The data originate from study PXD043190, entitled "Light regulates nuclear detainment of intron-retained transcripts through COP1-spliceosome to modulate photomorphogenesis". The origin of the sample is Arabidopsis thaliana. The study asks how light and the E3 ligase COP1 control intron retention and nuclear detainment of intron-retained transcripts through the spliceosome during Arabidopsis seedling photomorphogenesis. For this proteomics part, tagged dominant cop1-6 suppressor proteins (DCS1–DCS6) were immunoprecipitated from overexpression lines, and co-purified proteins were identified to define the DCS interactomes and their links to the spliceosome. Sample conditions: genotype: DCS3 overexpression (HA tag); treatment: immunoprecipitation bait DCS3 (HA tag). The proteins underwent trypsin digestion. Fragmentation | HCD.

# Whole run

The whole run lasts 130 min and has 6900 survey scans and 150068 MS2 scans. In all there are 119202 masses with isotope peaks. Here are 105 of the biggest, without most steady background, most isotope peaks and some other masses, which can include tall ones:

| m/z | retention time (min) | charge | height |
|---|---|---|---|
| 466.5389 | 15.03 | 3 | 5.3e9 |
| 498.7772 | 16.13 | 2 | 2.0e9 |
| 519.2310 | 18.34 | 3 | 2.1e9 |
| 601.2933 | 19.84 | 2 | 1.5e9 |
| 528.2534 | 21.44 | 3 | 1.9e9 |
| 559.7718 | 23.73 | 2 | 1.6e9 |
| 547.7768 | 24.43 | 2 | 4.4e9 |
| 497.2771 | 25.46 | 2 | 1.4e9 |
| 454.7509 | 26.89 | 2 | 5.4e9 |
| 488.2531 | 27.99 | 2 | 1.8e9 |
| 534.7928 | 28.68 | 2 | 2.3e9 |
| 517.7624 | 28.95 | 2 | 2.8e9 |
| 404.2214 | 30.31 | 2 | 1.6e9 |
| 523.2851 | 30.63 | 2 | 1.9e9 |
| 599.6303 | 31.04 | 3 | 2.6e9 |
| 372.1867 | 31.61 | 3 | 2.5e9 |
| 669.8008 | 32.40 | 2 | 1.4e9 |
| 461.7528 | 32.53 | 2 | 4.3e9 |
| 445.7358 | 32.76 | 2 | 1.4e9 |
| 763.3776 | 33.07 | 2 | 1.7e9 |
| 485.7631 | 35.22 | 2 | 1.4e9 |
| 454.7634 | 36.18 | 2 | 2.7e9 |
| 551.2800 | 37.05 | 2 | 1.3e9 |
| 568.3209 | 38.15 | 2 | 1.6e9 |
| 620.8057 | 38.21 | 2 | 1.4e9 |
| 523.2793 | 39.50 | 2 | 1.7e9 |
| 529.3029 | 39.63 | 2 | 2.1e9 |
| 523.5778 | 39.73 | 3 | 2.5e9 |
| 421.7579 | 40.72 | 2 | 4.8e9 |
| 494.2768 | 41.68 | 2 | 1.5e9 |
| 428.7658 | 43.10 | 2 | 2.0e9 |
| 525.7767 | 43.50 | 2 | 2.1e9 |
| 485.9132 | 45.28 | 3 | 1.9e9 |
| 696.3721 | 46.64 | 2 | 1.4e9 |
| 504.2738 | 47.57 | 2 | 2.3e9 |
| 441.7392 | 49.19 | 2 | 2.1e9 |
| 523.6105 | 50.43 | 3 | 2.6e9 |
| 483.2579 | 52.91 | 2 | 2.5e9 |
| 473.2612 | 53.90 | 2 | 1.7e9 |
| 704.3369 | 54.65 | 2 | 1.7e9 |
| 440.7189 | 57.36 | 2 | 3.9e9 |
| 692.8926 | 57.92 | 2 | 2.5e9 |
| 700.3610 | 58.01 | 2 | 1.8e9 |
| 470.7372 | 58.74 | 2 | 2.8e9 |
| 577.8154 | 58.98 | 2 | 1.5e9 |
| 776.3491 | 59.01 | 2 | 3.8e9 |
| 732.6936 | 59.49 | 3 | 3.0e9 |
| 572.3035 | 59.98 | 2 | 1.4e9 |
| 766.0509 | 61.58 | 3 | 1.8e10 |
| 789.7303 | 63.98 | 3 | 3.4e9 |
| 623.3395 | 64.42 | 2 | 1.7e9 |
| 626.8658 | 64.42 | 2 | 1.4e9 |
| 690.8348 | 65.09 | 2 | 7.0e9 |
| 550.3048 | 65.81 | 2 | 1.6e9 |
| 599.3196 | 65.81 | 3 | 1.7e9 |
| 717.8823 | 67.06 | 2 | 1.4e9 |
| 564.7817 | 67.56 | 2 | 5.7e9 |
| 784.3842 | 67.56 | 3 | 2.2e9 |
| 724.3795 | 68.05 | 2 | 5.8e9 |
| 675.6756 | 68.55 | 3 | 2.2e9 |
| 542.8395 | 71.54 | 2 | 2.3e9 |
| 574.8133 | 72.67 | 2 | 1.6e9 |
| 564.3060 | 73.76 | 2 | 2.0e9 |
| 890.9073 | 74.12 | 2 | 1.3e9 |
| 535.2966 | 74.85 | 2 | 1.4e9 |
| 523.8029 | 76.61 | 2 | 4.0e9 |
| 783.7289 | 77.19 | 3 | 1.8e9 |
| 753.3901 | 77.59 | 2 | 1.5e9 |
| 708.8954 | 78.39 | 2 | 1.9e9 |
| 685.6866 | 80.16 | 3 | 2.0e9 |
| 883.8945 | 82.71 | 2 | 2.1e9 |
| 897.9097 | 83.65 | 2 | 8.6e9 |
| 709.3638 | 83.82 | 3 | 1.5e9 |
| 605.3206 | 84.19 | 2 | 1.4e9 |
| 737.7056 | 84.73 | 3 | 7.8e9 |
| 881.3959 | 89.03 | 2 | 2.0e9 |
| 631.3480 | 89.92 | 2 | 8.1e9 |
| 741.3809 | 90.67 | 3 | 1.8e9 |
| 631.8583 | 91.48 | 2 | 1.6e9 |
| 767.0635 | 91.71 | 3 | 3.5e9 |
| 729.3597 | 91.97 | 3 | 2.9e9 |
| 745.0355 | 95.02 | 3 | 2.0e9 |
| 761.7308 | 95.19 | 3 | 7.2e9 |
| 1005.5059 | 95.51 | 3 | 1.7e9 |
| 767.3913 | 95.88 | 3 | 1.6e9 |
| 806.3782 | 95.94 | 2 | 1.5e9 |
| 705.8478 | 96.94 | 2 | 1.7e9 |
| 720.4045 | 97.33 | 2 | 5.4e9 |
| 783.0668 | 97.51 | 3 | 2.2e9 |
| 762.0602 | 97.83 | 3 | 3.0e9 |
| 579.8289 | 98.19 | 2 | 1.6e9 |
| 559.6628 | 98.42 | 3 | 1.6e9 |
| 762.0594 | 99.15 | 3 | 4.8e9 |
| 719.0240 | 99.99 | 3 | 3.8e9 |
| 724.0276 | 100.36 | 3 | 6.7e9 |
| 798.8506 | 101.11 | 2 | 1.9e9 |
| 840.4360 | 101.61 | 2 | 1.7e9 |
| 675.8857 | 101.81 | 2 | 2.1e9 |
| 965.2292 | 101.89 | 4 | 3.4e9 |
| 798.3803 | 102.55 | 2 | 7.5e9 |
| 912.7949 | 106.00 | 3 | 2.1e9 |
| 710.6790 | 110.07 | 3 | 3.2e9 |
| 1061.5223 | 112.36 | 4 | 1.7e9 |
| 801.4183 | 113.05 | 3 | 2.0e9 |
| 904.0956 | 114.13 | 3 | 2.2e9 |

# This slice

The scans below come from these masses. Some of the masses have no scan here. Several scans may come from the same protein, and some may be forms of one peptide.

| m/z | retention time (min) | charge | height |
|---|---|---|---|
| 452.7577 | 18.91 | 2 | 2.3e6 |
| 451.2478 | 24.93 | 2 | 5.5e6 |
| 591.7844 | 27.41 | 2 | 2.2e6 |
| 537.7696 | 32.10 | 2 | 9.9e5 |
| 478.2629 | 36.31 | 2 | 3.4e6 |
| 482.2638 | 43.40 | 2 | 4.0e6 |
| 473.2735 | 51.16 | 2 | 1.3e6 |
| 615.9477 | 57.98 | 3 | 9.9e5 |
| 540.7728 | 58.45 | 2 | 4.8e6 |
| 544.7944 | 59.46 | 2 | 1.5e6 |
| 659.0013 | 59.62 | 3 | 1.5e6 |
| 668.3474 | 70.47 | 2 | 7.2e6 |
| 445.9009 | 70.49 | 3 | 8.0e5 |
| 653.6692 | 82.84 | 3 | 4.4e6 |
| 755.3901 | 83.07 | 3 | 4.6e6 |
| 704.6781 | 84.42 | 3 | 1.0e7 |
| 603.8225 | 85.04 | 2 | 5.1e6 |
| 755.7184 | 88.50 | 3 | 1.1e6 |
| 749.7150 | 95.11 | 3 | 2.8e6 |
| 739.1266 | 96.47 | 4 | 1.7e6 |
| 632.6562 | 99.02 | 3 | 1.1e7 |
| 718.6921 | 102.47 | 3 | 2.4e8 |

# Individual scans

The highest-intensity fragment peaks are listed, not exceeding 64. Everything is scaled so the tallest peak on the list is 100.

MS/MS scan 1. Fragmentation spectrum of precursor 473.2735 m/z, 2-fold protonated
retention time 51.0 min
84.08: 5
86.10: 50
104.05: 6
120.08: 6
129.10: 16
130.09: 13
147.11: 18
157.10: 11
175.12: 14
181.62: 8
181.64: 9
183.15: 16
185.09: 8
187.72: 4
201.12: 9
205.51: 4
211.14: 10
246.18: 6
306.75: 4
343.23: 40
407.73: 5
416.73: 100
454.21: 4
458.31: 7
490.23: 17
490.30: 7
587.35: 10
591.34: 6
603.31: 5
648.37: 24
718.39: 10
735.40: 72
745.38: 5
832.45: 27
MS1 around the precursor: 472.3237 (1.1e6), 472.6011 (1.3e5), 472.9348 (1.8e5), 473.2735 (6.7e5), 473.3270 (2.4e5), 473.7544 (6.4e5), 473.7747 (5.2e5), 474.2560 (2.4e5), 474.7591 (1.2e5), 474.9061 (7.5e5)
Marked peaks: 84.08 = immonium K-NH3 | 86.10 = immonium L/I | 120.08 = immonium F | 129.10 = y1-H2O | 130.09 = y1-NH3 | 147.11 = y1 | 157.10 = int PS-CO | 183.15 = a2 | 185.09 = int PS | 211.14 = b2 | 246.18 = y2 | 343.23 = y3 | 407.73 = y8-H2O 2+ | 416.73 = y8 2+ | 490.23 = int PSGTF | 490.30 = y4 | 591.34 = y5 | 603.31 = b6 | 648.37 = y6 | 735.40 = y7 | 832.45 = y8
Top candidate: LPSGTFPVK
Chance of being right: 99%
From: Ankyrin repeat family protein (At1g04780, Q8GXW8)

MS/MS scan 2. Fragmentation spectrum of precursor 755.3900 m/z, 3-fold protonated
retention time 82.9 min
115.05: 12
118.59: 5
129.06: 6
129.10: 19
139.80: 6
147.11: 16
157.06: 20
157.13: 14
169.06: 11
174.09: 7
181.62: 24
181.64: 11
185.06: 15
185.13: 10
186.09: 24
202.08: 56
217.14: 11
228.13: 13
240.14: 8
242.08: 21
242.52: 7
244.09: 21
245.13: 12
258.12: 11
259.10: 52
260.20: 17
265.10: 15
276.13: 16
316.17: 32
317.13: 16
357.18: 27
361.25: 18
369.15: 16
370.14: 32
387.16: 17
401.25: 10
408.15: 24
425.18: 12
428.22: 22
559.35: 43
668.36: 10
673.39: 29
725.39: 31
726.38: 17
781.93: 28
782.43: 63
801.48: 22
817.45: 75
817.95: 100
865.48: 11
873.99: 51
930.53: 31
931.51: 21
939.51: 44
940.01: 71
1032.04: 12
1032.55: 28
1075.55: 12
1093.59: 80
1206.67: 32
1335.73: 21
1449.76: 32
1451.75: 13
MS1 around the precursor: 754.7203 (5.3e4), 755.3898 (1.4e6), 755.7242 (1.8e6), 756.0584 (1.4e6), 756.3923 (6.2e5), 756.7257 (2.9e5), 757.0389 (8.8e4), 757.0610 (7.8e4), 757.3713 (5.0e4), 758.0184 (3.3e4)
Marked peaks: 129.10 = y1-H2O | 147.11 = y1 | 157.13 = int LA-CO | 174.09 = a2 | 185.06 = b2-NH3 | 185.13 = int LA | 186.09 = int GQ | 202.08 = b2 | 217.14 = int ML-CO | 228.13 = int IN | 242.08 = b3-NH3 | 244.09 = int NE | 245.13 = int ML | 259.10 = b3 | 260.20 = y2 | 316.17 = int MLA | 317.13 = int GQM | 357.18 = int INE | 361.25 = y3 | 369.15 = b4-H2O | 370.14 = b4-NH3 | 387.16 = b4 | 401.25 = y7 2+ | 428.22 = int AINE | 559.35 = y5 | 668.36 = y11 2+ | 673.39 = y6 | 725.39 = y12 2+ | 726.38 = y19 3+ | 781.93 = y13 2+ | 801.48 = y7 | 817.45 = y14 2+ | 817.95 = y14 2+ isotope | 865.48 = y15-NH3 2+ | 873.99 = y15 2+ | 930.53 = y8 | 939.51 = y16 2+ | 940.01 = y16 2+ isotope | 1032.04 = y18 2+ | 1032.55 = y18 2+ isotope | 1093.59 = y9 | 1206.67 = y10 | 1335.73 = y11 | 1449.76 = y12
Top candidate: SNGQMLAINEIYEKNPTTIK
Chance of being right: 99%
From: Large ribosomal subunit protein eL20y (RPL18AB, P51418)

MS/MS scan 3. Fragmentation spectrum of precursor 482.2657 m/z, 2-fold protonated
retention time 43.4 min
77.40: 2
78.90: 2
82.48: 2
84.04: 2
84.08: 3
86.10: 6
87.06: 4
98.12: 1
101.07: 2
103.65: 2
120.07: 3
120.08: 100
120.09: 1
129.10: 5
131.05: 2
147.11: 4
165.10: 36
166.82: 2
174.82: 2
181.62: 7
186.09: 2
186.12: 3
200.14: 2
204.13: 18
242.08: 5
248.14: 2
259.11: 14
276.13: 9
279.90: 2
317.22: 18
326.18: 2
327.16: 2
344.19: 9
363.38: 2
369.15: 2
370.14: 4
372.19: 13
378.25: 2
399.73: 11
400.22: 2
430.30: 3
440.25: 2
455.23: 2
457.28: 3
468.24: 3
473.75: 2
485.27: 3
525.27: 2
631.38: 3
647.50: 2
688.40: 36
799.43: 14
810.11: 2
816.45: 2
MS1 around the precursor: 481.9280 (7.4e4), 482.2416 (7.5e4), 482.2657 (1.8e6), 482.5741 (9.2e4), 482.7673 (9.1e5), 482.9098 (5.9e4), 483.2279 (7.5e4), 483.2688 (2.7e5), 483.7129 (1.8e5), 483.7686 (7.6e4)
Marked peaks: 84.04 = immonium Q-NH3 | 84.08 = immonium K-NH3 | 86.10 = immonium L/I | 87.06 = immonium N | 101.07 = immonium Q | 120.08 = immonium F | 129.10 = y1-H2O | 147.11 = y1 | 186.12 = y2-H2O | 204.13 = y2 | 248.14 = a2 | 259.11 = b2-NH3 | 276.13 = b2 | 317.22 = y3 | 372.19 = int GSNI | 399.73 = y8-H2O 2+ | 400.22 = y8-NH3 2+ | 430.30 = y4 | 473.75 = precursor-NH3 2+ | 631.38 = y6 | 688.40 = y7 | 799.43 = y8-NH3
Top candidate: FQGSNILGK
Chance of being right: 99%
From: Trafficking protein particle complex subunit 13 (AN1_LOCUS11328, A0A654F2Y3)

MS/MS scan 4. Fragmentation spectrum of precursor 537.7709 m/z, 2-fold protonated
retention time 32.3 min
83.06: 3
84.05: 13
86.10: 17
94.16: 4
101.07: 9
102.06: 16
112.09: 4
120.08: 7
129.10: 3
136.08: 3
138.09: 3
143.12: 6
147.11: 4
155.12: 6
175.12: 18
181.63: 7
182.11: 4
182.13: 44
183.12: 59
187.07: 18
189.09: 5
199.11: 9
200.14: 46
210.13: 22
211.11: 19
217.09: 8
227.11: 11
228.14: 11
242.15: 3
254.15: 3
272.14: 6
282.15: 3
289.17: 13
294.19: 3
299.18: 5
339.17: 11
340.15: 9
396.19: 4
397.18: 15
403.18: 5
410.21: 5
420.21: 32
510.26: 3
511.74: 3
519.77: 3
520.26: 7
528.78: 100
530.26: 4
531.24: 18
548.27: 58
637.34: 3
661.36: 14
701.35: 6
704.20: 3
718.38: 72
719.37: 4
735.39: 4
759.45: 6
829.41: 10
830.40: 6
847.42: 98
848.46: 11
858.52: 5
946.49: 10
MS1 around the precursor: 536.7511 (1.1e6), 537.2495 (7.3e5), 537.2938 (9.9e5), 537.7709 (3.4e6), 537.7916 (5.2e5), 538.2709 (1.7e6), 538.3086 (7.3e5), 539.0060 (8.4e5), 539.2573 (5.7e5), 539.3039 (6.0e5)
Marked peaks: 84.05 = immonium E-H2O | 86.10 = immonium L/I | 101.07 = a1 | 102.06 = immonium E | 112.09 = immonium R-NH3 | 175.12 = y1 | 187.07 = int EG | 200.14 = a2 | 210.13 = b2-H2O | 211.11 = b2-NH3 | 228.14 = b2 | 242.15 = int LQ | 272.14 = y2-NH3 | 289.17 = y2 | 299.18 = int GLQ | 339.17 = b3-H2O | 340.15 = b3-NH3 | 396.19 = b4-H2O | 397.18 = b4-NH3 | 403.18 = y3-NH3 | 420.21 = y3 | 510.26 = b5-NH3 | 528.78 = precursor-H2O 2+ | 530.26 = y4-H2O | 531.24 = y4-NH3 | 548.27 = y4 | 637.34 = b6-H2O | 661.36 = y5 | 701.35 = y6-NH3 | 718.38 = y6 | 829.41 = y7-H2O | 830.40 = y7-NH3 | 847.42 = y7 | 946.49 = y8
Top candidate: QVEGLQMNR
Chance of being right: 99%
From: Protein CHUP1, chloroplastic (CHUP1, Q9LI74)

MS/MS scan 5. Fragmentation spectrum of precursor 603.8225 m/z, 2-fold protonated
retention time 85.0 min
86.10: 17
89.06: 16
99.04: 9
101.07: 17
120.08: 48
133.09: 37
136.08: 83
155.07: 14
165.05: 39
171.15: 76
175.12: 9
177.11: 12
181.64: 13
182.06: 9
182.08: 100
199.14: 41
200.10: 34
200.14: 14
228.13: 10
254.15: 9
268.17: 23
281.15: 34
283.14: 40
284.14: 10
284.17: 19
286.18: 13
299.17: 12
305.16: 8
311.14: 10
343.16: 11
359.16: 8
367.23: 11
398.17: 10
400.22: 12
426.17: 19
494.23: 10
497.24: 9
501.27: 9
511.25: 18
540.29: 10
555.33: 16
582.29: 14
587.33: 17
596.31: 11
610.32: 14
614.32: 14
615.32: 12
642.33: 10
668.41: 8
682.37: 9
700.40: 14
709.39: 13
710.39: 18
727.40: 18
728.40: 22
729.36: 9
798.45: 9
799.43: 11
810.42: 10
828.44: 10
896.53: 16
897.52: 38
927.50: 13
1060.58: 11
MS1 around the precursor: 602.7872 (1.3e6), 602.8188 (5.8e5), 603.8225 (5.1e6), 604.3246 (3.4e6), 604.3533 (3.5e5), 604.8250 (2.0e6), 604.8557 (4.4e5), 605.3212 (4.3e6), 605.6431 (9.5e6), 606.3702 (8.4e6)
Marked peaks: no ion series assigned
Top candidate: no confident match

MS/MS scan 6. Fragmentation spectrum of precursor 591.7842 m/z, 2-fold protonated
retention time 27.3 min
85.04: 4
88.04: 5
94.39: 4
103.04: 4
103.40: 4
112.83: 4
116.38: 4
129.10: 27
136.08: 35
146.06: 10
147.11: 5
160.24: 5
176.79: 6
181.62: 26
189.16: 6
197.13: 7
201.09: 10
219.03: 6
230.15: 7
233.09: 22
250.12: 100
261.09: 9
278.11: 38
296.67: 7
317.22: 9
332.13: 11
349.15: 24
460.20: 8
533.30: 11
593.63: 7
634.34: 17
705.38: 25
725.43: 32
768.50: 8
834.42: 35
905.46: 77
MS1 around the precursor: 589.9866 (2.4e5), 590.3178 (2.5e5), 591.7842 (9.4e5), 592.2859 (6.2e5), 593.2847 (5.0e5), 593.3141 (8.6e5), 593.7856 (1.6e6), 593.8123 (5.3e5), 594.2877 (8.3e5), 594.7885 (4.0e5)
Marked peaks: 129.10 = y1-H2O | 136.08 = immonium Y | 147.11 = y1 | 201.09 = int AE | 250.12 = a2 | 261.09 = b2-NH3 | 278.11 = b2 | 317.22 = y3 | 332.13 = b3-NH3 | 349.15 = b3 | 533.30 = y5 | 634.34 = y6 | 705.38 = y7 | 834.42 = y8 | 905.46 = y9
Top candidate: NYAEATSEAVK
Chance of being right: 99%
From: Alpha-L-fucosidase 2 (FUC95A, Q8L7W8)

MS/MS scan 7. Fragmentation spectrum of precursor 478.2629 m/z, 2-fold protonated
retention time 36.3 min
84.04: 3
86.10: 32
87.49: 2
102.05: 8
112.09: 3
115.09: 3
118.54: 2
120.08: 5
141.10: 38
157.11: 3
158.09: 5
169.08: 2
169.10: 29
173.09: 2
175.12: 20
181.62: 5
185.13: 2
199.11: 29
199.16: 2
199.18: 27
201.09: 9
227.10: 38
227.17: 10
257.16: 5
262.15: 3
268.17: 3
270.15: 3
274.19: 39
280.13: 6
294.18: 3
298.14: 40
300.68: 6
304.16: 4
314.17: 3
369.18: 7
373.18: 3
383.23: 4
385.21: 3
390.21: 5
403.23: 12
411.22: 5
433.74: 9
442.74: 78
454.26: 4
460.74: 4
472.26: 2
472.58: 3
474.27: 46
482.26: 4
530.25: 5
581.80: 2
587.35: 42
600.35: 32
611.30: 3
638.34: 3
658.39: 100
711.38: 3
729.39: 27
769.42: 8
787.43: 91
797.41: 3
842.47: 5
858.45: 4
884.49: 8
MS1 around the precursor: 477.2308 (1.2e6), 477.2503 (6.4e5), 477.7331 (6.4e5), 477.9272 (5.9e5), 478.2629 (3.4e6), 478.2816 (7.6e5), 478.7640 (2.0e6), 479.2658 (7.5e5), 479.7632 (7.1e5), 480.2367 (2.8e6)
Marked peaks: 84.04 = immonium E-H2O | 86.10 = immonium L/I | 102.05 = immonium E | 112.09 = immonium R-NH3 | 141.10 = a2 | 157.11 = y1-H2O | 158.09 = y1-NH3 | 169.10 = b2 | 173.09 = int EA-CO | 175.12 = y1 | 185.13 = int AL | 199.11 = int PE-CO | 201.09 = int EA | 227.10 = int PE | 257.16 = y2-NH3 | 270.15 = a3 | 274.19 = y2 | 280.13 = b3-H2O | 294.18 = y5 2+ | 298.14 = b3 | 314.17 = int EAL | 369.18 = b4 | 385.21 = y7-H2O 2+ | 403.23 = y3 | 411.22 = int PEAL | 433.74 = y8-H2O 2+ | 442.74 = y8 2+ | 454.26 = a5 | 474.27 = y4 | 482.26 = b5 | 587.35 = y5 | 611.30 = int PEALAE | 658.39 = y6 | 769.42 = y7-H2O | 787.43 = y7 | 884.49 = y8
Top candidate: APEALAEVR
Chance of being right: 99%
From: Alpha-L-fucosidase 2 (FUC95A, Q8L7W8)

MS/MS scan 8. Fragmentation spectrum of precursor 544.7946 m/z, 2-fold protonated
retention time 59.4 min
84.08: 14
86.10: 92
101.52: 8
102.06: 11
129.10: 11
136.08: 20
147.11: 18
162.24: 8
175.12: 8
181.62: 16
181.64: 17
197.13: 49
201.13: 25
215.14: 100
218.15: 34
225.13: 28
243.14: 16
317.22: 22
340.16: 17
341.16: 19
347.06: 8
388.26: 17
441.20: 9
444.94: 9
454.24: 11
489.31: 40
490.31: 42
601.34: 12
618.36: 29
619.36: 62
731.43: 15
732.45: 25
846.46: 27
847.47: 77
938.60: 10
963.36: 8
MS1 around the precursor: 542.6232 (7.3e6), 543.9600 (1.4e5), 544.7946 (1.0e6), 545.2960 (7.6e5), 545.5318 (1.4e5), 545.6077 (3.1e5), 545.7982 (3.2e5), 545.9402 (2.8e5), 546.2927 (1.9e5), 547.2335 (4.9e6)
Marked peaks: 84.08 = immonium K-NH3 | 86.10 = immonium L/I | 102.06 = a1 | 129.10 = y1-H2O | 147.11 = y1 | 201.13 = y2-NH3 | 215.14 = a2 | 218.15 = y2 | 225.13 = b2-H2O | 243.14 = b2 | 317.22 = y3 | 340.16 = b3-H2O | 388.26 = y4 | 489.31 = y5 | 618.36 = y6 | 731.43 = y7 | 846.46 = y8
Top candidate: ELDLETAVAK
Chance of being right: 99%
From: Alpha-L-fucosidase 2 (FUC95A, Q8L7W8)

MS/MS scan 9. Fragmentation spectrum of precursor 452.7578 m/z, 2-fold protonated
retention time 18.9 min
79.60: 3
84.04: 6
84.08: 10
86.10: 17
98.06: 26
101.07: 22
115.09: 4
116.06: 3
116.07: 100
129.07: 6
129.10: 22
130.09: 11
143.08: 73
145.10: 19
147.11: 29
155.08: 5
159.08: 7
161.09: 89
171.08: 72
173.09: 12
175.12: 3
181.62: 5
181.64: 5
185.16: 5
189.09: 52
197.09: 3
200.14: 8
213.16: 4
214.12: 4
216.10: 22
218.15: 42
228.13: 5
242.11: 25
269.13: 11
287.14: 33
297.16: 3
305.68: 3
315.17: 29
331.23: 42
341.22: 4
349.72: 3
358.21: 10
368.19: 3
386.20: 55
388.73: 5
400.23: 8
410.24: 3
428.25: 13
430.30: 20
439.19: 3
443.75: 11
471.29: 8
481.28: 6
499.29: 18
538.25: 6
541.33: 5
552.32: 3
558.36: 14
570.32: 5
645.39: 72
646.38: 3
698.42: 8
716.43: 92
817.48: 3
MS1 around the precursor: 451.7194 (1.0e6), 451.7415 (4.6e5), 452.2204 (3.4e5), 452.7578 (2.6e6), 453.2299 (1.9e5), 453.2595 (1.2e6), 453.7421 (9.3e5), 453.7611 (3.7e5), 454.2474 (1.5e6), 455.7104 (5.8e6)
Marked peaks: 84.04 = immonium Q-NH3 | 84.08 = immonium K-NH3 | 86.10 = immonium L/I | 101.07 = immonium Q | 129.10 = y1-H2O | 130.09 = y1-NH3 | 145.10 = int TA-CO | 147.11 = y1 | 155.08 = int TA-H2O | 159.08 = int AS | 161.09 = a2 | 171.08 = b2-H2O | 173.09 = int TA | 185.16 = int VI-CO | 189.09 = b2 | 200.14 = y2-H2O | 213.16 = int VI | 216.10 = int SQ | 218.15 = y2 | 228.13 = int QV | 242.11 = b3-H2O | 269.13 = int ASQ-H2O | 287.14 = int ASQ | 297.16 = int SQV-H2O | 315.17 = int SQV | 331.23 = y3 | 341.22 = int QVI | 386.20 = int ASQV | 400.23 = y8-H2O 2+ | 428.25 = int SQVI | 430.30 = y4 | 443.75 = precursor-H2O 2+ | 541.33 = y5-NH3 | 558.36 = y5 | 645.39 = y6 | 698.42 = y7-H2O | 716.43 = y7 | 817.48 = y8
Top candidate: STASQVIAK
Chance of being right: 99%
From: Importin subunit beta-1 (KPNB1, Q9FJD4)

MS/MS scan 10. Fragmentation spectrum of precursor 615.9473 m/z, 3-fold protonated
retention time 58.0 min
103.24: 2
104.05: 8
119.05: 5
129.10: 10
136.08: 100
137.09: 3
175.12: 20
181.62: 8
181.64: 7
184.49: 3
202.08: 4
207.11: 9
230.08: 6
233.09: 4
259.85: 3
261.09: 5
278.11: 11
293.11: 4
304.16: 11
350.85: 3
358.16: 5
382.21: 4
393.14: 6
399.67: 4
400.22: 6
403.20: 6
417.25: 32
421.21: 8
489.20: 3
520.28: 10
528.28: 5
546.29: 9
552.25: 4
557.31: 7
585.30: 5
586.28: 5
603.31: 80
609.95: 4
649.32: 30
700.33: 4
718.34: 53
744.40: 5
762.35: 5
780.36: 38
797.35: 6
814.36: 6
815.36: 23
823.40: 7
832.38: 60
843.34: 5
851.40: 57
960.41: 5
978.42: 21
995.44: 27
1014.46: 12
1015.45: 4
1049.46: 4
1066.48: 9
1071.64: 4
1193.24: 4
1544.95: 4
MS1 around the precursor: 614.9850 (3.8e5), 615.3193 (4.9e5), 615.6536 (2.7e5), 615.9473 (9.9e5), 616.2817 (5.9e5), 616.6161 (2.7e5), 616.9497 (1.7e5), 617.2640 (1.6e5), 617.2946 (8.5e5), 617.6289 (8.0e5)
Marked peaks: 104.05 = immonium M | 136.08 = immonium Y | 175.12 = y1 | 202.08 = int ND-CO | 230.08 = int ND | 278.11 = int YN | 293.11 = int YE | 304.16 = y2 | 358.16 = int EVE | 393.14 = int YND | 400.22 = y3-NH3 | 403.20 = b3-H2O | 417.25 = y3 | 421.21 = b3 | 489.20 = int EVEM | 520.28 = b4 | 528.28 = y4-H2O | 546.29 = y4 | 585.30 = y5-H2O | 586.28 = y5-NH3 | 603.31 = y5 | 609.95 = precursor-H2O 3+ | 649.32 = b5 | 700.33 = y6-H2O | 718.34 = y6 | 762.35 = b6-H2O | 780.36 = b6 | 814.36 = y7-H2O | 815.36 = y7-NH3 | 823.40 = a7 | 832.38 = y7 | 851.40 = b7 | 978.42 = y8-NH3 | 995.44 = y8 | 1014.46 = b8 | 1049.46 = y9-NH3 | 1066.48 = y9
Top candidate: KYEVEMAYNDGELER
Chance of being right: 99%
From: Protein CHUP1, chloroplastic (CHUP1, Q9LI74)

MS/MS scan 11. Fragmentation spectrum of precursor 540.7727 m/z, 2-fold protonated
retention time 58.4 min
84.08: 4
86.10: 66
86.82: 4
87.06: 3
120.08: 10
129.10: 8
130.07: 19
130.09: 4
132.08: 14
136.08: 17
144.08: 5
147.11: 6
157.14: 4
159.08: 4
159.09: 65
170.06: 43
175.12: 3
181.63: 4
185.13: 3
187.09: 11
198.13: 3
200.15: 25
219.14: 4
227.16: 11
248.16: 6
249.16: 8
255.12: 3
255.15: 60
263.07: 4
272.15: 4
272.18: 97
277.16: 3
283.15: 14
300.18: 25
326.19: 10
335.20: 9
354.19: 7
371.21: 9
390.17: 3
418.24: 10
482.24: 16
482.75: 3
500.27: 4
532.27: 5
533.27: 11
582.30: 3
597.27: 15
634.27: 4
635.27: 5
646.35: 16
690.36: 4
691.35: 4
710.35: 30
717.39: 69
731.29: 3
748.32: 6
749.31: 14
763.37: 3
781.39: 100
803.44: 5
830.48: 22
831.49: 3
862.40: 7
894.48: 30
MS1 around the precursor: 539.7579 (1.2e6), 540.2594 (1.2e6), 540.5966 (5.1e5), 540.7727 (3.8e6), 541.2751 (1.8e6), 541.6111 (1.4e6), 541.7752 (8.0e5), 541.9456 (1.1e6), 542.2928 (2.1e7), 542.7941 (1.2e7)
Marked peaks: 84.08 = immonium K-NH3 | 86.10 = immonium L/I | 129.10 = y1-H2O | 130.09 = y1-NH3 | 147.11 = y1 | 157.14 = int LA-CO | 159.09 = immonium W | 185.13 = int LA | 248.16 = y2 | 263.07 = int DM[+15.9949] | 272.18 = a2 | 300.18 = b2 | 335.20 = y3 | 371.21 = b3 | 418.24 = y4-CH4SO | 482.24 = y4 | 532.27 = precursor-NH3 2+ | 533.27 = y5-CH4SO | 597.27 = y5 | 646.35 = y6-CH4SO | 710.35 = y6 | 717.39 = y7-CH4SO | 763.37 = y7-H2O | 781.39 = y7 | 830.48 = y8-CH4SO | 894.48 = y8
Top candidate: WLALDM[+15.9949]STK
Chance of being right: 99%
From: Importin subunit beta-1 (KPNB1, Q9FJD4)

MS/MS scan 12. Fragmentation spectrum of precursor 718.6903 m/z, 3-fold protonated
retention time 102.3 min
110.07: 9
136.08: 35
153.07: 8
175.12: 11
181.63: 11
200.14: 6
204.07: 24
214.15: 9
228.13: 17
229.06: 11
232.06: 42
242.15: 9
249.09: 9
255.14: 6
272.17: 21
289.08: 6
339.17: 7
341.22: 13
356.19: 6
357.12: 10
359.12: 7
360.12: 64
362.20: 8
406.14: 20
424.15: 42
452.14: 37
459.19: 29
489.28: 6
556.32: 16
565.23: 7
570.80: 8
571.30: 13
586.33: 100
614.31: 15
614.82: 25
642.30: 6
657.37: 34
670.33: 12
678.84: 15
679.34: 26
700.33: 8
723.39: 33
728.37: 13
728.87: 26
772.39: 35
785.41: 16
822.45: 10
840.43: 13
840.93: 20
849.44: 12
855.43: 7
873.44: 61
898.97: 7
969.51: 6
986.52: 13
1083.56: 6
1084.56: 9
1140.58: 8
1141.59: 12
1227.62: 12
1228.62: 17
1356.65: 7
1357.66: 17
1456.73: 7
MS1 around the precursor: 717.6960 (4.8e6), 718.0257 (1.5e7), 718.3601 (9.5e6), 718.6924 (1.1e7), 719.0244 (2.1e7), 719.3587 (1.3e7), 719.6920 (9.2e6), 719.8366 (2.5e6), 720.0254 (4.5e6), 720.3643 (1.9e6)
Marked peaks: no ion series assigned
Top candidate: unknown

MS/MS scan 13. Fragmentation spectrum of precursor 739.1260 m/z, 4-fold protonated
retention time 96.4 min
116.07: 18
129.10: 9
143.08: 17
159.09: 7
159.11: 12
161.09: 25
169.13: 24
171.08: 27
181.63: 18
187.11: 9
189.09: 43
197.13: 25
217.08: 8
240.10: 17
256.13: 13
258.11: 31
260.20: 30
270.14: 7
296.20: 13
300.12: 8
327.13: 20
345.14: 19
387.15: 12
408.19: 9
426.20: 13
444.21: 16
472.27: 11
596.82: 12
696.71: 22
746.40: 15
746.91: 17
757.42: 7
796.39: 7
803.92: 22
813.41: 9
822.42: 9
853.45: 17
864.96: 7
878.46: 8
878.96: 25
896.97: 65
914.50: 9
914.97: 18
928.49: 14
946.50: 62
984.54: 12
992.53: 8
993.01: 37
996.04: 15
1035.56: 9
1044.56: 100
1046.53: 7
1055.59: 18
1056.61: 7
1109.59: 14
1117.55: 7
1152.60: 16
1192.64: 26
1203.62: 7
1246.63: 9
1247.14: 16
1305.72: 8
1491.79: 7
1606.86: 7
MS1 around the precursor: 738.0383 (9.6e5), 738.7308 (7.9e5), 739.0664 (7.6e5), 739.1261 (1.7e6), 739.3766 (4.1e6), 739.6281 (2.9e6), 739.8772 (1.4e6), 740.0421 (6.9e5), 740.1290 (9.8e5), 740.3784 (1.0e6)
Marked peaks: 129.10 = y1-H2O | 159.09 = immonium W | 159.11 = int SV-CO | 161.09 = a2 | 169.13 = int PV-CO | 171.08 = b2-H2O | 187.11 = int SV | 189.09 = b2 | 197.13 = int PV | 217.08 = int SE | 258.11 = b3-H2O | 260.20 = y2 | 296.20 = int PVV | 345.14 = b4-H2O | 444.21 = b5-H2O | 472.27 = y4 | 596.82 = y10 2+ | 696.71 = y18 3+ | 746.40 = y12 2+ | 746.91 = y12 2+ isotope | 757.42 = y6 | 803.92 = y13 2+ | 853.45 = y14 2+ | 896.97 = y15 2+ | 946.50 = y16 2+ | 984.54 = y8 | 996.04 = y17 2+ | 1035.56 = y18-H2O 2+ | 1044.56 = y18 2+ | 1055.59 = y9 | 1152.60 = y20 2+ | 1192.64 = y10 | 1246.63 = y22 2+ | 1305.72 = y11 | 1491.79 = y12
Top candidate: STSSVSTSEPVVSVDWLHANLREPDLK
Chance of being right: 99%
From: Thiosulfate/3-mercaptopyruvate sulfurtransferase 1, mitochondrial (STR1, O64530)

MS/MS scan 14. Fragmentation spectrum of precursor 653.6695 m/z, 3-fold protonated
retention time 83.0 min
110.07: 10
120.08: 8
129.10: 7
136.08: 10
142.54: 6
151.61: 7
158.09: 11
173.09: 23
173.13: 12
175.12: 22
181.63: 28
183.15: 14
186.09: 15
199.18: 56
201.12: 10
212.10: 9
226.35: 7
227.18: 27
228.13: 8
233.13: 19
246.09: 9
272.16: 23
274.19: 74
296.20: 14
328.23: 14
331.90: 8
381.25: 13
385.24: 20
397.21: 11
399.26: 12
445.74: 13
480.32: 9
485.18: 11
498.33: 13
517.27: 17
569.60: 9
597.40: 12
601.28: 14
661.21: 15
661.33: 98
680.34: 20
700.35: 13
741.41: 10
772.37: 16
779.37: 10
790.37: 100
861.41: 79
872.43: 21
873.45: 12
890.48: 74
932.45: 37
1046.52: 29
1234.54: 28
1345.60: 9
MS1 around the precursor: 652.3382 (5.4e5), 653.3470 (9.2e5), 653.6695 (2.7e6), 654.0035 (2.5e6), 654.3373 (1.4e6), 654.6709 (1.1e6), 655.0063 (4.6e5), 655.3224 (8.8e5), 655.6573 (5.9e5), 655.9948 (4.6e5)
Marked peaks: 158.09 = y1-NH3 | 173.09 = int TA | 175.12 = y1 | 186.09 = int QG | 199.18 = a2 | 227.18 = b2 | 228.13 = int VQ | 272.16 = int TAV | 274.19 = y2 | 328.23 = b3 | 381.25 = b4-H2O | 385.24 = int LTAV | 399.26 = b4 | 480.32 = b5-H2O | 498.33 = b5 | 597.40 = b6 | 661.33 = y6 | 772.37 = y7-H2O | 790.37 = y7 | 861.41 = y8 | 932.45 = y9 | 1234.54 = y12
Top candidate: ILTAVVQGMNAAEGNTDVR
Chance of being right: 99%
From: Importin subunit beta-1 (KPNB1, Q9FJD4)

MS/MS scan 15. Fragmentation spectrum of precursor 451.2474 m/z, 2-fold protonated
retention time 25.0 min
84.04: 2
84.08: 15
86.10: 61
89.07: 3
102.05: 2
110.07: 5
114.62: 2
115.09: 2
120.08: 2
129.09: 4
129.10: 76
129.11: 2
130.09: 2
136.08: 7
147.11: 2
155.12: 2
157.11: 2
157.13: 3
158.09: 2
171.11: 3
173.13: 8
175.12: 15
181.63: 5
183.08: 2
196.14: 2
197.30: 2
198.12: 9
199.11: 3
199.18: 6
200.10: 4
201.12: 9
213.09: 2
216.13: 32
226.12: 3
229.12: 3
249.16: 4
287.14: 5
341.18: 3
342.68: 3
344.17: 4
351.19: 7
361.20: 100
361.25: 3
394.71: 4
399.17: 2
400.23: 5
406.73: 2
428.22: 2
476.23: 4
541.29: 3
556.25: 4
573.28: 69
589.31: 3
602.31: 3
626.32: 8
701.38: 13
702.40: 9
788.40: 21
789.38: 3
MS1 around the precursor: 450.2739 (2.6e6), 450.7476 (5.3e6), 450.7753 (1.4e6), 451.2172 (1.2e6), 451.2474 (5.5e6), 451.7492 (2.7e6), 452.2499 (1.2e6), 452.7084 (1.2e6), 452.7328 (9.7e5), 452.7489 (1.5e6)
Marked peaks: 84.08 = immonium K-NH3 | 86.10 = immonium L/I | 129.11 = immonium R | 157.11 = y1-H2O | 158.09 = y1-NH3 | 173.13 = a2 | 175.12 = y1 | 198.12 = int SK-H2O | 201.12 = b2 | 213.09 = int PD | 216.13 = int SK | 287.14 = y4 2+ | 341.18 = int KPD | 342.68 = y5-NH3 2+ | 344.17 = y2-NH3 | 351.19 = y5 2+ | 361.20 = y2 | 394.71 = y6 2+ | 476.23 = y3 | 541.29 = b5 | 556.25 = y4-NH3 | 573.28 = y4 | 701.38 = y5 | 788.40 = y6
Top candidate: ISKPDWR
Chance of being right: 99%
From: Importin subunit beta-1 (KPNB1, Q9FJD4)

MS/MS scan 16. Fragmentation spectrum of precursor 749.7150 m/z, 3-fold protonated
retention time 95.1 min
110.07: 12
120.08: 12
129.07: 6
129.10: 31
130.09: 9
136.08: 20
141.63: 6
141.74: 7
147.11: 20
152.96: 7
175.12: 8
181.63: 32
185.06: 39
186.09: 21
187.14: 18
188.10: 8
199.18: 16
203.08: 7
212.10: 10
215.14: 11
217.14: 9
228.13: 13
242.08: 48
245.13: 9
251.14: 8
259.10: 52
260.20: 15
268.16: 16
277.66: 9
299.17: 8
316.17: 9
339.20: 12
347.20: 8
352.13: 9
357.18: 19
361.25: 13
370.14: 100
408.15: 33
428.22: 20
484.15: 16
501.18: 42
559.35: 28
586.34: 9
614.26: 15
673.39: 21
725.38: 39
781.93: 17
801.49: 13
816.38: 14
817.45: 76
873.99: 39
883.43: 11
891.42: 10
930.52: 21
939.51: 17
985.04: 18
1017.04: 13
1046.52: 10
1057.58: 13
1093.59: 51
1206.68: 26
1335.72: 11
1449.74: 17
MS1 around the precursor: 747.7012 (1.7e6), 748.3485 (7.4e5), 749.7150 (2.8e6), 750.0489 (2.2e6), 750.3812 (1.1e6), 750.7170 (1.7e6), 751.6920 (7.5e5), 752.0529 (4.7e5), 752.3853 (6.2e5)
Compared with scan 2, the neutral mass is about 17.02 Da lighter. The peaks in common include that scan's y9, y10, y11, y12 2+, y13 2+, y14 2+, y15 2+ and y16 2+. Moved by the same mass: scan 2's b2 to 185.06, b3 to 242.08, b4 to 370.14.
Marked peaks: 129.10 = y1-H2O | 130.09 = y1-NH3 | 136.08 = immonium Y | 147.11 = y1 | 185.06 = b2 | 186.09 = int GQ | 187.14 = int TI-CO | 212.10 = int NP | 215.14 = int TI | 217.14 = int ML-CO | 228.13 = int IN | 242.08 = b3 | 245.13 = int ML | 260.20 = y2 | 299.17 = int AIN | 316.17 = int MLA | 352.13 = b4-H2O | 357.18 = int INE | 361.25 = y3 | 370.14 = b4 | 428.22 = int AINE | 484.15 = b5-NH3 | 501.18 = b5 | 559.35 = y5 | 614.26 = b6 | 673.39 = y6 | 725.38 = y12 2+ | 781.93 = y13 2+ | 801.49 = y7 | 817.45 = y14 2+ | 873.99 = y15 2+ | 930.52 = y8 | 939.51 = y16 2+ | 1093.59 = y9 | 1206.68 = y10 | 1335.72 = y11
Top candidate: SN[-17.0265]GQMLAINEIYEKNPTTIK
Chance of being right: 70%
From: Large ribosomal subunit protein eL20y (RPL18AB, P51418), if the peptide is right

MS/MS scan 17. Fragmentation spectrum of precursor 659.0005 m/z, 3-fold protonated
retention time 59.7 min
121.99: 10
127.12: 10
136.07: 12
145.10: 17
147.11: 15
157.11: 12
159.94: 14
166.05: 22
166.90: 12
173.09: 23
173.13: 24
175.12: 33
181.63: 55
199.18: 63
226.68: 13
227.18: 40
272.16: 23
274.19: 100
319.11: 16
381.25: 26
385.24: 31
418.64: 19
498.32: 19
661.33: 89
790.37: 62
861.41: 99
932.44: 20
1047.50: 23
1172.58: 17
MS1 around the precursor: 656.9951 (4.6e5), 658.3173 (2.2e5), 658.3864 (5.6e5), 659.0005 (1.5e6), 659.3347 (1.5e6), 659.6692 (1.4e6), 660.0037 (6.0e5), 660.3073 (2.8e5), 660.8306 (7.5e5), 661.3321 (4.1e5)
Relative to scan 14, this peptide measures about 15.99 Da heavier. The peaks in common include scan 14's b2, b5, y1, y2, y6, y7, y8 and y9.
Marked peaks: 145.10 = int TA-CO | 157.11 = y1-H2O | 173.09 = int TA | 175.12 = y1 | 199.18 = a2 | 227.18 = b2 | 272.16 = int TAV | 274.19 = y2 | 319.11 = int GM[+15.9949]N | 381.25 = b4-H2O | 385.24 = int LTAV | 498.32 = b5 | 661.33 = y6 | 790.37 = y7 | 861.41 = y8 | 932.44 = y9
Top candidate: ILTAVVQGM[+15.9949]NAAEGNTDVR
Chance of being right: 90%
From: Importin subunit beta-1 (KPNB1, Q9FJD4)

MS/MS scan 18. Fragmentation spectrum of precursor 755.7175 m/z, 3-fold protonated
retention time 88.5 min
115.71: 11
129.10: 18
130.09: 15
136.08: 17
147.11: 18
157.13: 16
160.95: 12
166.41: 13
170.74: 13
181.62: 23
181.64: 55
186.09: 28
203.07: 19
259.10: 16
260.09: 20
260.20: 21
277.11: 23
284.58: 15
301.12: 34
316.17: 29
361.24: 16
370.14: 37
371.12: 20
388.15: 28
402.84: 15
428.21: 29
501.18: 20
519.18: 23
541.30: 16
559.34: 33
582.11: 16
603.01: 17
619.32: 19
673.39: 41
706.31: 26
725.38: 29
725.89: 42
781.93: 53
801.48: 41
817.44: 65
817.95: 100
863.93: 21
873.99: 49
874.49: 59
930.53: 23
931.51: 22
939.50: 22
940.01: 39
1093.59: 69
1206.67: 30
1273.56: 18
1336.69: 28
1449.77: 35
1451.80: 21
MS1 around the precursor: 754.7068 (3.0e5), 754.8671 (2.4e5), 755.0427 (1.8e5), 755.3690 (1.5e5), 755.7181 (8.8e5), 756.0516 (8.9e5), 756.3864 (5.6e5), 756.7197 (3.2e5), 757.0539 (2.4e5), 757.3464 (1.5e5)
Against scan 2, this peptide measures about 0.98 Da heavier. Shared peaks include that scan's y9, y10, y12, y12 2+, y13 2+, y14 2+, y15 2+ and y16 2+. Moved by the same mass: scan 2's b2 to 203.07, b3 to 260.09, b4 to 388.15.
Marked peaks: 129.10 = y1-H2O | 130.09 = y1-NH3 | 136.08 = immonium Y | 147.11 = y1 | 186.09 = int GQ | 203.07 = b2 | 260.09 = b3 | 260.20 = y2 | 301.12 = int N[+0.9840]GQ | 316.17 = int MLA | 361.24 = y3 | 370.14 = b4-H2O | 371.12 = b4-NH3 | 388.15 = b4 | 428.21 = int AINE | 501.18 = b5-H2O | 519.18 = b5 | 559.34 = y5 | 673.39 = y6 | 725.38 = y12 2+ | 781.93 = y13 2+ | 801.48 = y7 | 817.44 = y14 2+ | 817.95 = y14 2+ isotope | 873.99 = y15 2+ | 874.49 = y15 2+ isotope | 930.53 = y8 | 939.50 = y16 2+ | 940.01 = y16 2+ isotope | 1093.59 = y9 | 1206.67 = y10 | 1449.77 = y12
Top candidate: SN[+0.9840]GQMLAINEIYEKNPTTIK
Chance of being right: 98%
From: Large ribosomal subunit protein eL20y (RPL18AB, P51418)

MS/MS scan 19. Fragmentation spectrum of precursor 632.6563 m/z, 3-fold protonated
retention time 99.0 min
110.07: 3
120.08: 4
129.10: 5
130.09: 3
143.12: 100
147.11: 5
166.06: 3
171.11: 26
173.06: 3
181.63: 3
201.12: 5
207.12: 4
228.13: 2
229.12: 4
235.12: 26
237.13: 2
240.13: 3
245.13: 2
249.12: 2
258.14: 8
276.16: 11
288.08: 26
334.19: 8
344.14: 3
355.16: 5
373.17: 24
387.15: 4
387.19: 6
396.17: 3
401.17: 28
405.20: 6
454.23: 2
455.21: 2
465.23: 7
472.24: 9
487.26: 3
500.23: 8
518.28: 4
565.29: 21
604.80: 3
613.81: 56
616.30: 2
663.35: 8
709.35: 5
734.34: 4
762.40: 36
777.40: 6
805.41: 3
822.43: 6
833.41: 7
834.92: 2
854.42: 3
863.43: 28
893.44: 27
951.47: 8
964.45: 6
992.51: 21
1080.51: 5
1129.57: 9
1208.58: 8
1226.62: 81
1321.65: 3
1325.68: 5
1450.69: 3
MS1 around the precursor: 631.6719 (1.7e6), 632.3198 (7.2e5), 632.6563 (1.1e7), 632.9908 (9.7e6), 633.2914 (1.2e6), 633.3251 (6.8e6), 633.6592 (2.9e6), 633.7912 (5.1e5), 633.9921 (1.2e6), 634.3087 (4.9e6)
Marked peaks: 110.07 = immonium H | 120.08 = immonium F | 129.10 = y1-H2O | 130.09 = y1-NH3 | 143.12 = a2 | 147.11 = y1 | 171.11 = b2 | 173.06 = int GD | 201.12 = int DI-CO | 207.12 = int PH-CO | 228.13 = b3 | 229.12 = int DI | 235.12 = int PH | 237.13 = int HV | 245.13 = int PF | 258.14 = y2-H2O | 276.16 = y2 | 288.08 = int GDD | 334.19 = int VPH | 344.14 = int DDI | 387.15 = int VGDD | 387.19 = y3-H2O | 401.17 = int GDDI | 405.20 = y3 | 465.23 = int PHVM | 487.26 = int PFIE | 518.28 = y4 | 565.29 = y9 2+ | 604.80 = y10-H2O 2+ | 613.81 = y10 2+ | 616.30 = int PFIEE | 663.35 = y11 2+ | 709.35 = int PHVMPF | 762.40 = y6 | 777.40 = y13 2+ | 834.92 = y14 2+ | 854.42 = y15-H2O 2+ | 863.43 = y15 2+ | 893.44 = y7 | 992.51 = y8 | 1129.57 = y9 | 1226.62 = y10 | 1325.68 = y11
Top candidate: AVGDDIVPHVMPFIEEK
Chance of being right: 99%
From: Importin subunit beta-1 (KPNB1, Q9FJD4)

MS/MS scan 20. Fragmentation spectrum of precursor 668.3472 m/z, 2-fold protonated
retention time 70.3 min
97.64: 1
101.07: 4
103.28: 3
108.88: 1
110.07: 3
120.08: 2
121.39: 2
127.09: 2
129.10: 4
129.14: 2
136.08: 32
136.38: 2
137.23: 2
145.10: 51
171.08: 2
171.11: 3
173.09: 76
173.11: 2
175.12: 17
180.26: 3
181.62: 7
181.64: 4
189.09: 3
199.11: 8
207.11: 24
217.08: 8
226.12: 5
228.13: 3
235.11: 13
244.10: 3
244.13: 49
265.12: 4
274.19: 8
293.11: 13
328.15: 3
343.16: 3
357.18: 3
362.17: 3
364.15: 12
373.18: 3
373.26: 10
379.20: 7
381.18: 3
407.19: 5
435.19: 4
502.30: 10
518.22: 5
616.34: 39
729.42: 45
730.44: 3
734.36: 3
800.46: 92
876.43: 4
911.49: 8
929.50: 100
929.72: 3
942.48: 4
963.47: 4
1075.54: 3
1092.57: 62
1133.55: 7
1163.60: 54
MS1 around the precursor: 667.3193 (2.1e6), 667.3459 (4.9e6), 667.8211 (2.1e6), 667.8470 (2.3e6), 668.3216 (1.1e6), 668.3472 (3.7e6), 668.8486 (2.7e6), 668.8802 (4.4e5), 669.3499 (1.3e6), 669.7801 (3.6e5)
Marked peaks: 136.08 = immonium Y | 145.10 = a2 | 173.09 = b2 | 175.12 = y1 | 207.11 = int AY-CO | 226.12 = b3-H2O | 228.13 = int LN | 235.11 = int AY | 244.13 = b3 | 265.12 = int YE-CO | 274.19 = y2 | 293.11 = int YE | 343.16 = int NEV | 357.18 = int LNE | 364.15 = int AYE | 373.26 = y3 | 379.20 = a4 | 407.19 = b4 | 435.19 = int AAYE | 502.30 = y4 | 518.22 = b5-H2O | 616.34 = y5 | 729.42 = y6 | 800.46 = y7 | 911.49 = y8-H2O | 929.50 = y8 | 1075.54 = y9-NH3 | 1092.57 = y9 | 1163.60 = y10
Top candidate: TAAYEALNEVVR
Chance of being right: 99%
From: Importin subunit beta-1 (KPNB1, Q9FJD4)

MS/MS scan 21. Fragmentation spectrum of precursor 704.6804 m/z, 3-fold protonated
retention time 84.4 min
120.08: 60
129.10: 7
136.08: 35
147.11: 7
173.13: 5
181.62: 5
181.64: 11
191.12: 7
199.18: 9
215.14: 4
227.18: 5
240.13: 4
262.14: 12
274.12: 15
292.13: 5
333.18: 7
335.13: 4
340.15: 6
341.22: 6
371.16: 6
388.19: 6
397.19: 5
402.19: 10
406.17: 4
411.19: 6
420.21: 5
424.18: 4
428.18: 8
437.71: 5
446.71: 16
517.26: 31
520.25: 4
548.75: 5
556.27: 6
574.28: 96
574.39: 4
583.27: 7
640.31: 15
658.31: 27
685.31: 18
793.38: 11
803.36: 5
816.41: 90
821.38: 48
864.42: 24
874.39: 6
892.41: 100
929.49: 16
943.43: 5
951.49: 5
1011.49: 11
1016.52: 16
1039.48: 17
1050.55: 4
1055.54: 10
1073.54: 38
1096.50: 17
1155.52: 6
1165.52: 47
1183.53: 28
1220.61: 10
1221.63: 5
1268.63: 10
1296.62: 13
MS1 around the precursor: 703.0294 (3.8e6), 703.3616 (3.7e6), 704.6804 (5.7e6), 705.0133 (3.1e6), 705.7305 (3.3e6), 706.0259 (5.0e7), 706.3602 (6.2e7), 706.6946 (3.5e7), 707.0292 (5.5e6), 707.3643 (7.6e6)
Marked peaks: 120.08 = immonium F | 129.10 = y1-H2O | 136.08 = immonium Y | 147.11 = y1 | 199.18 = int IL-CO | 227.18 = int IL | 262.14 = y2 | 274.12 = int FGS-H2O | 292.13 = int FGS | 333.18 = y3 | 371.16 = int EGPS | 402.19 = b7-H2O 2+ | 411.19 = b7 2+ | 420.21 = y4 | 437.71 = b8-H2O 2+ | 446.71 = b8 2+ | 517.26 = y5 | 520.25 = b9 2+ | 548.75 = b10 2+ | 556.27 = y6-H2O | 574.28 = y6 | 583.27 = b11-H2O 2+ | 640.31 = b6-H2O | 658.31 = b6 | 685.31 = y7-H2O | 793.38 = a7 | 803.36 = b7-H2O | 816.41 = y8 | 821.38 = b7 | 864.42 = a8 | 892.41 = b8 | 929.49 = y9 | 1011.49 = a9 | 1016.52 = y10 | 1039.48 = b9 | 1055.54 = y11-H2O | 1073.54 = y11 | 1096.50 = b10 | 1165.52 = b11-H2O | 1183.53 = b11 | 1220.61 = y12 | 1268.63 = a12 | 1296.62 = b12
Top candidate: EREAATYAFGSILEGPSADK
Chance of being right: 99%
From: Importin subunit beta-1 (KPNB1, Q9FJD4)

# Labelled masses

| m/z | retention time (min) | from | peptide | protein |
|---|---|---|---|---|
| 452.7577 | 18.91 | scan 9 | STASQVIAK | KPNB1 |
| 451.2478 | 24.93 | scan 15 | ISKPDWR | KPNB1 |
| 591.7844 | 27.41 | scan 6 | NYAEATSEAVK | FUC95A |
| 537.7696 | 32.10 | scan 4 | QVEGLQMNR | CHUP1 |
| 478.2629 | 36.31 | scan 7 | APEALAEVR | FUC95A |
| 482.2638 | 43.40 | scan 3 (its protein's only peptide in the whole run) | FQGSNILGK | Trafficking protein particle complex subunit 13 (A0A654F2Y3) (rests on one peptide) |
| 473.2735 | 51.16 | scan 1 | LPSGTFPVK | Ankyrin repeat family protein (Q8GXW8) |
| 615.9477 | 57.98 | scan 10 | KYEVEMAYNDGELER | CHUP1 |
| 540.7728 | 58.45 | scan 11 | WLALDM[+15.9949]STK | KPNB1 |
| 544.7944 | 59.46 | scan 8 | ELDLETAVAK | FUC95A |
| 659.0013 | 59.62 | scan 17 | ILTAVVQGM[+15.9949]NAAEGNTDVR | KPNB1 |
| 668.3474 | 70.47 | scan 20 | TAAYEALNEVVR | KPNB1 |
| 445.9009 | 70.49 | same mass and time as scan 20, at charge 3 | TAAYEALNEVVR | KPNB1 |
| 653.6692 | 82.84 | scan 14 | ILTAVVQGMNAAEGNTDVR | KPNB1 |
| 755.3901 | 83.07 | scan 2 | SNGQMLAINEIYEKNPTTIK | RPL18AB |
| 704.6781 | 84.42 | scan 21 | EREAATYAFGSILEGPSADK | KPNB1 |
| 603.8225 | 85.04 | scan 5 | no label | - |
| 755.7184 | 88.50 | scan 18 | SN[+0.9840]GQMLAINEIYEKNPTTIK | RPL18AB |
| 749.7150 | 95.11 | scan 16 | SN[-17.0265]GQMLAINEIYEKNPTTIK (uncertain) | RPL18AB, if the peptide is right |
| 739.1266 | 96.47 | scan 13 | STSSVSTSEPVVSVDWLHANLREPDLK | STR1 |
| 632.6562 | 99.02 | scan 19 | AVGDDIVPHVMPFIEEK | KPNB1 |
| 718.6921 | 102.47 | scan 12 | no label | - |

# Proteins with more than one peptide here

- Scans 4 and 10: 2 peptides of Protein CHUP1, chloroplastic (CHUP1, Q9LI74). These scans cover residues 119-133 and 333-341 of its 1004 residues.
- Scans 6, 7 and 8: 3 peptides of Alpha-L-fucosidase 2 (FUC95A, Q8L7W8). These scans cover residues 107-115, 122-132 and 166-175 of its 843 residues.
- Scans 9, 11, 14, 15, 17, 19, 20 and 21: 7 peptides of Importin subunit beta-1 (KPNB1, Q9FJD4). These scans cover residues 82-90, 110-118, 175-193, 359-402 and 524-535 of its 870 residues.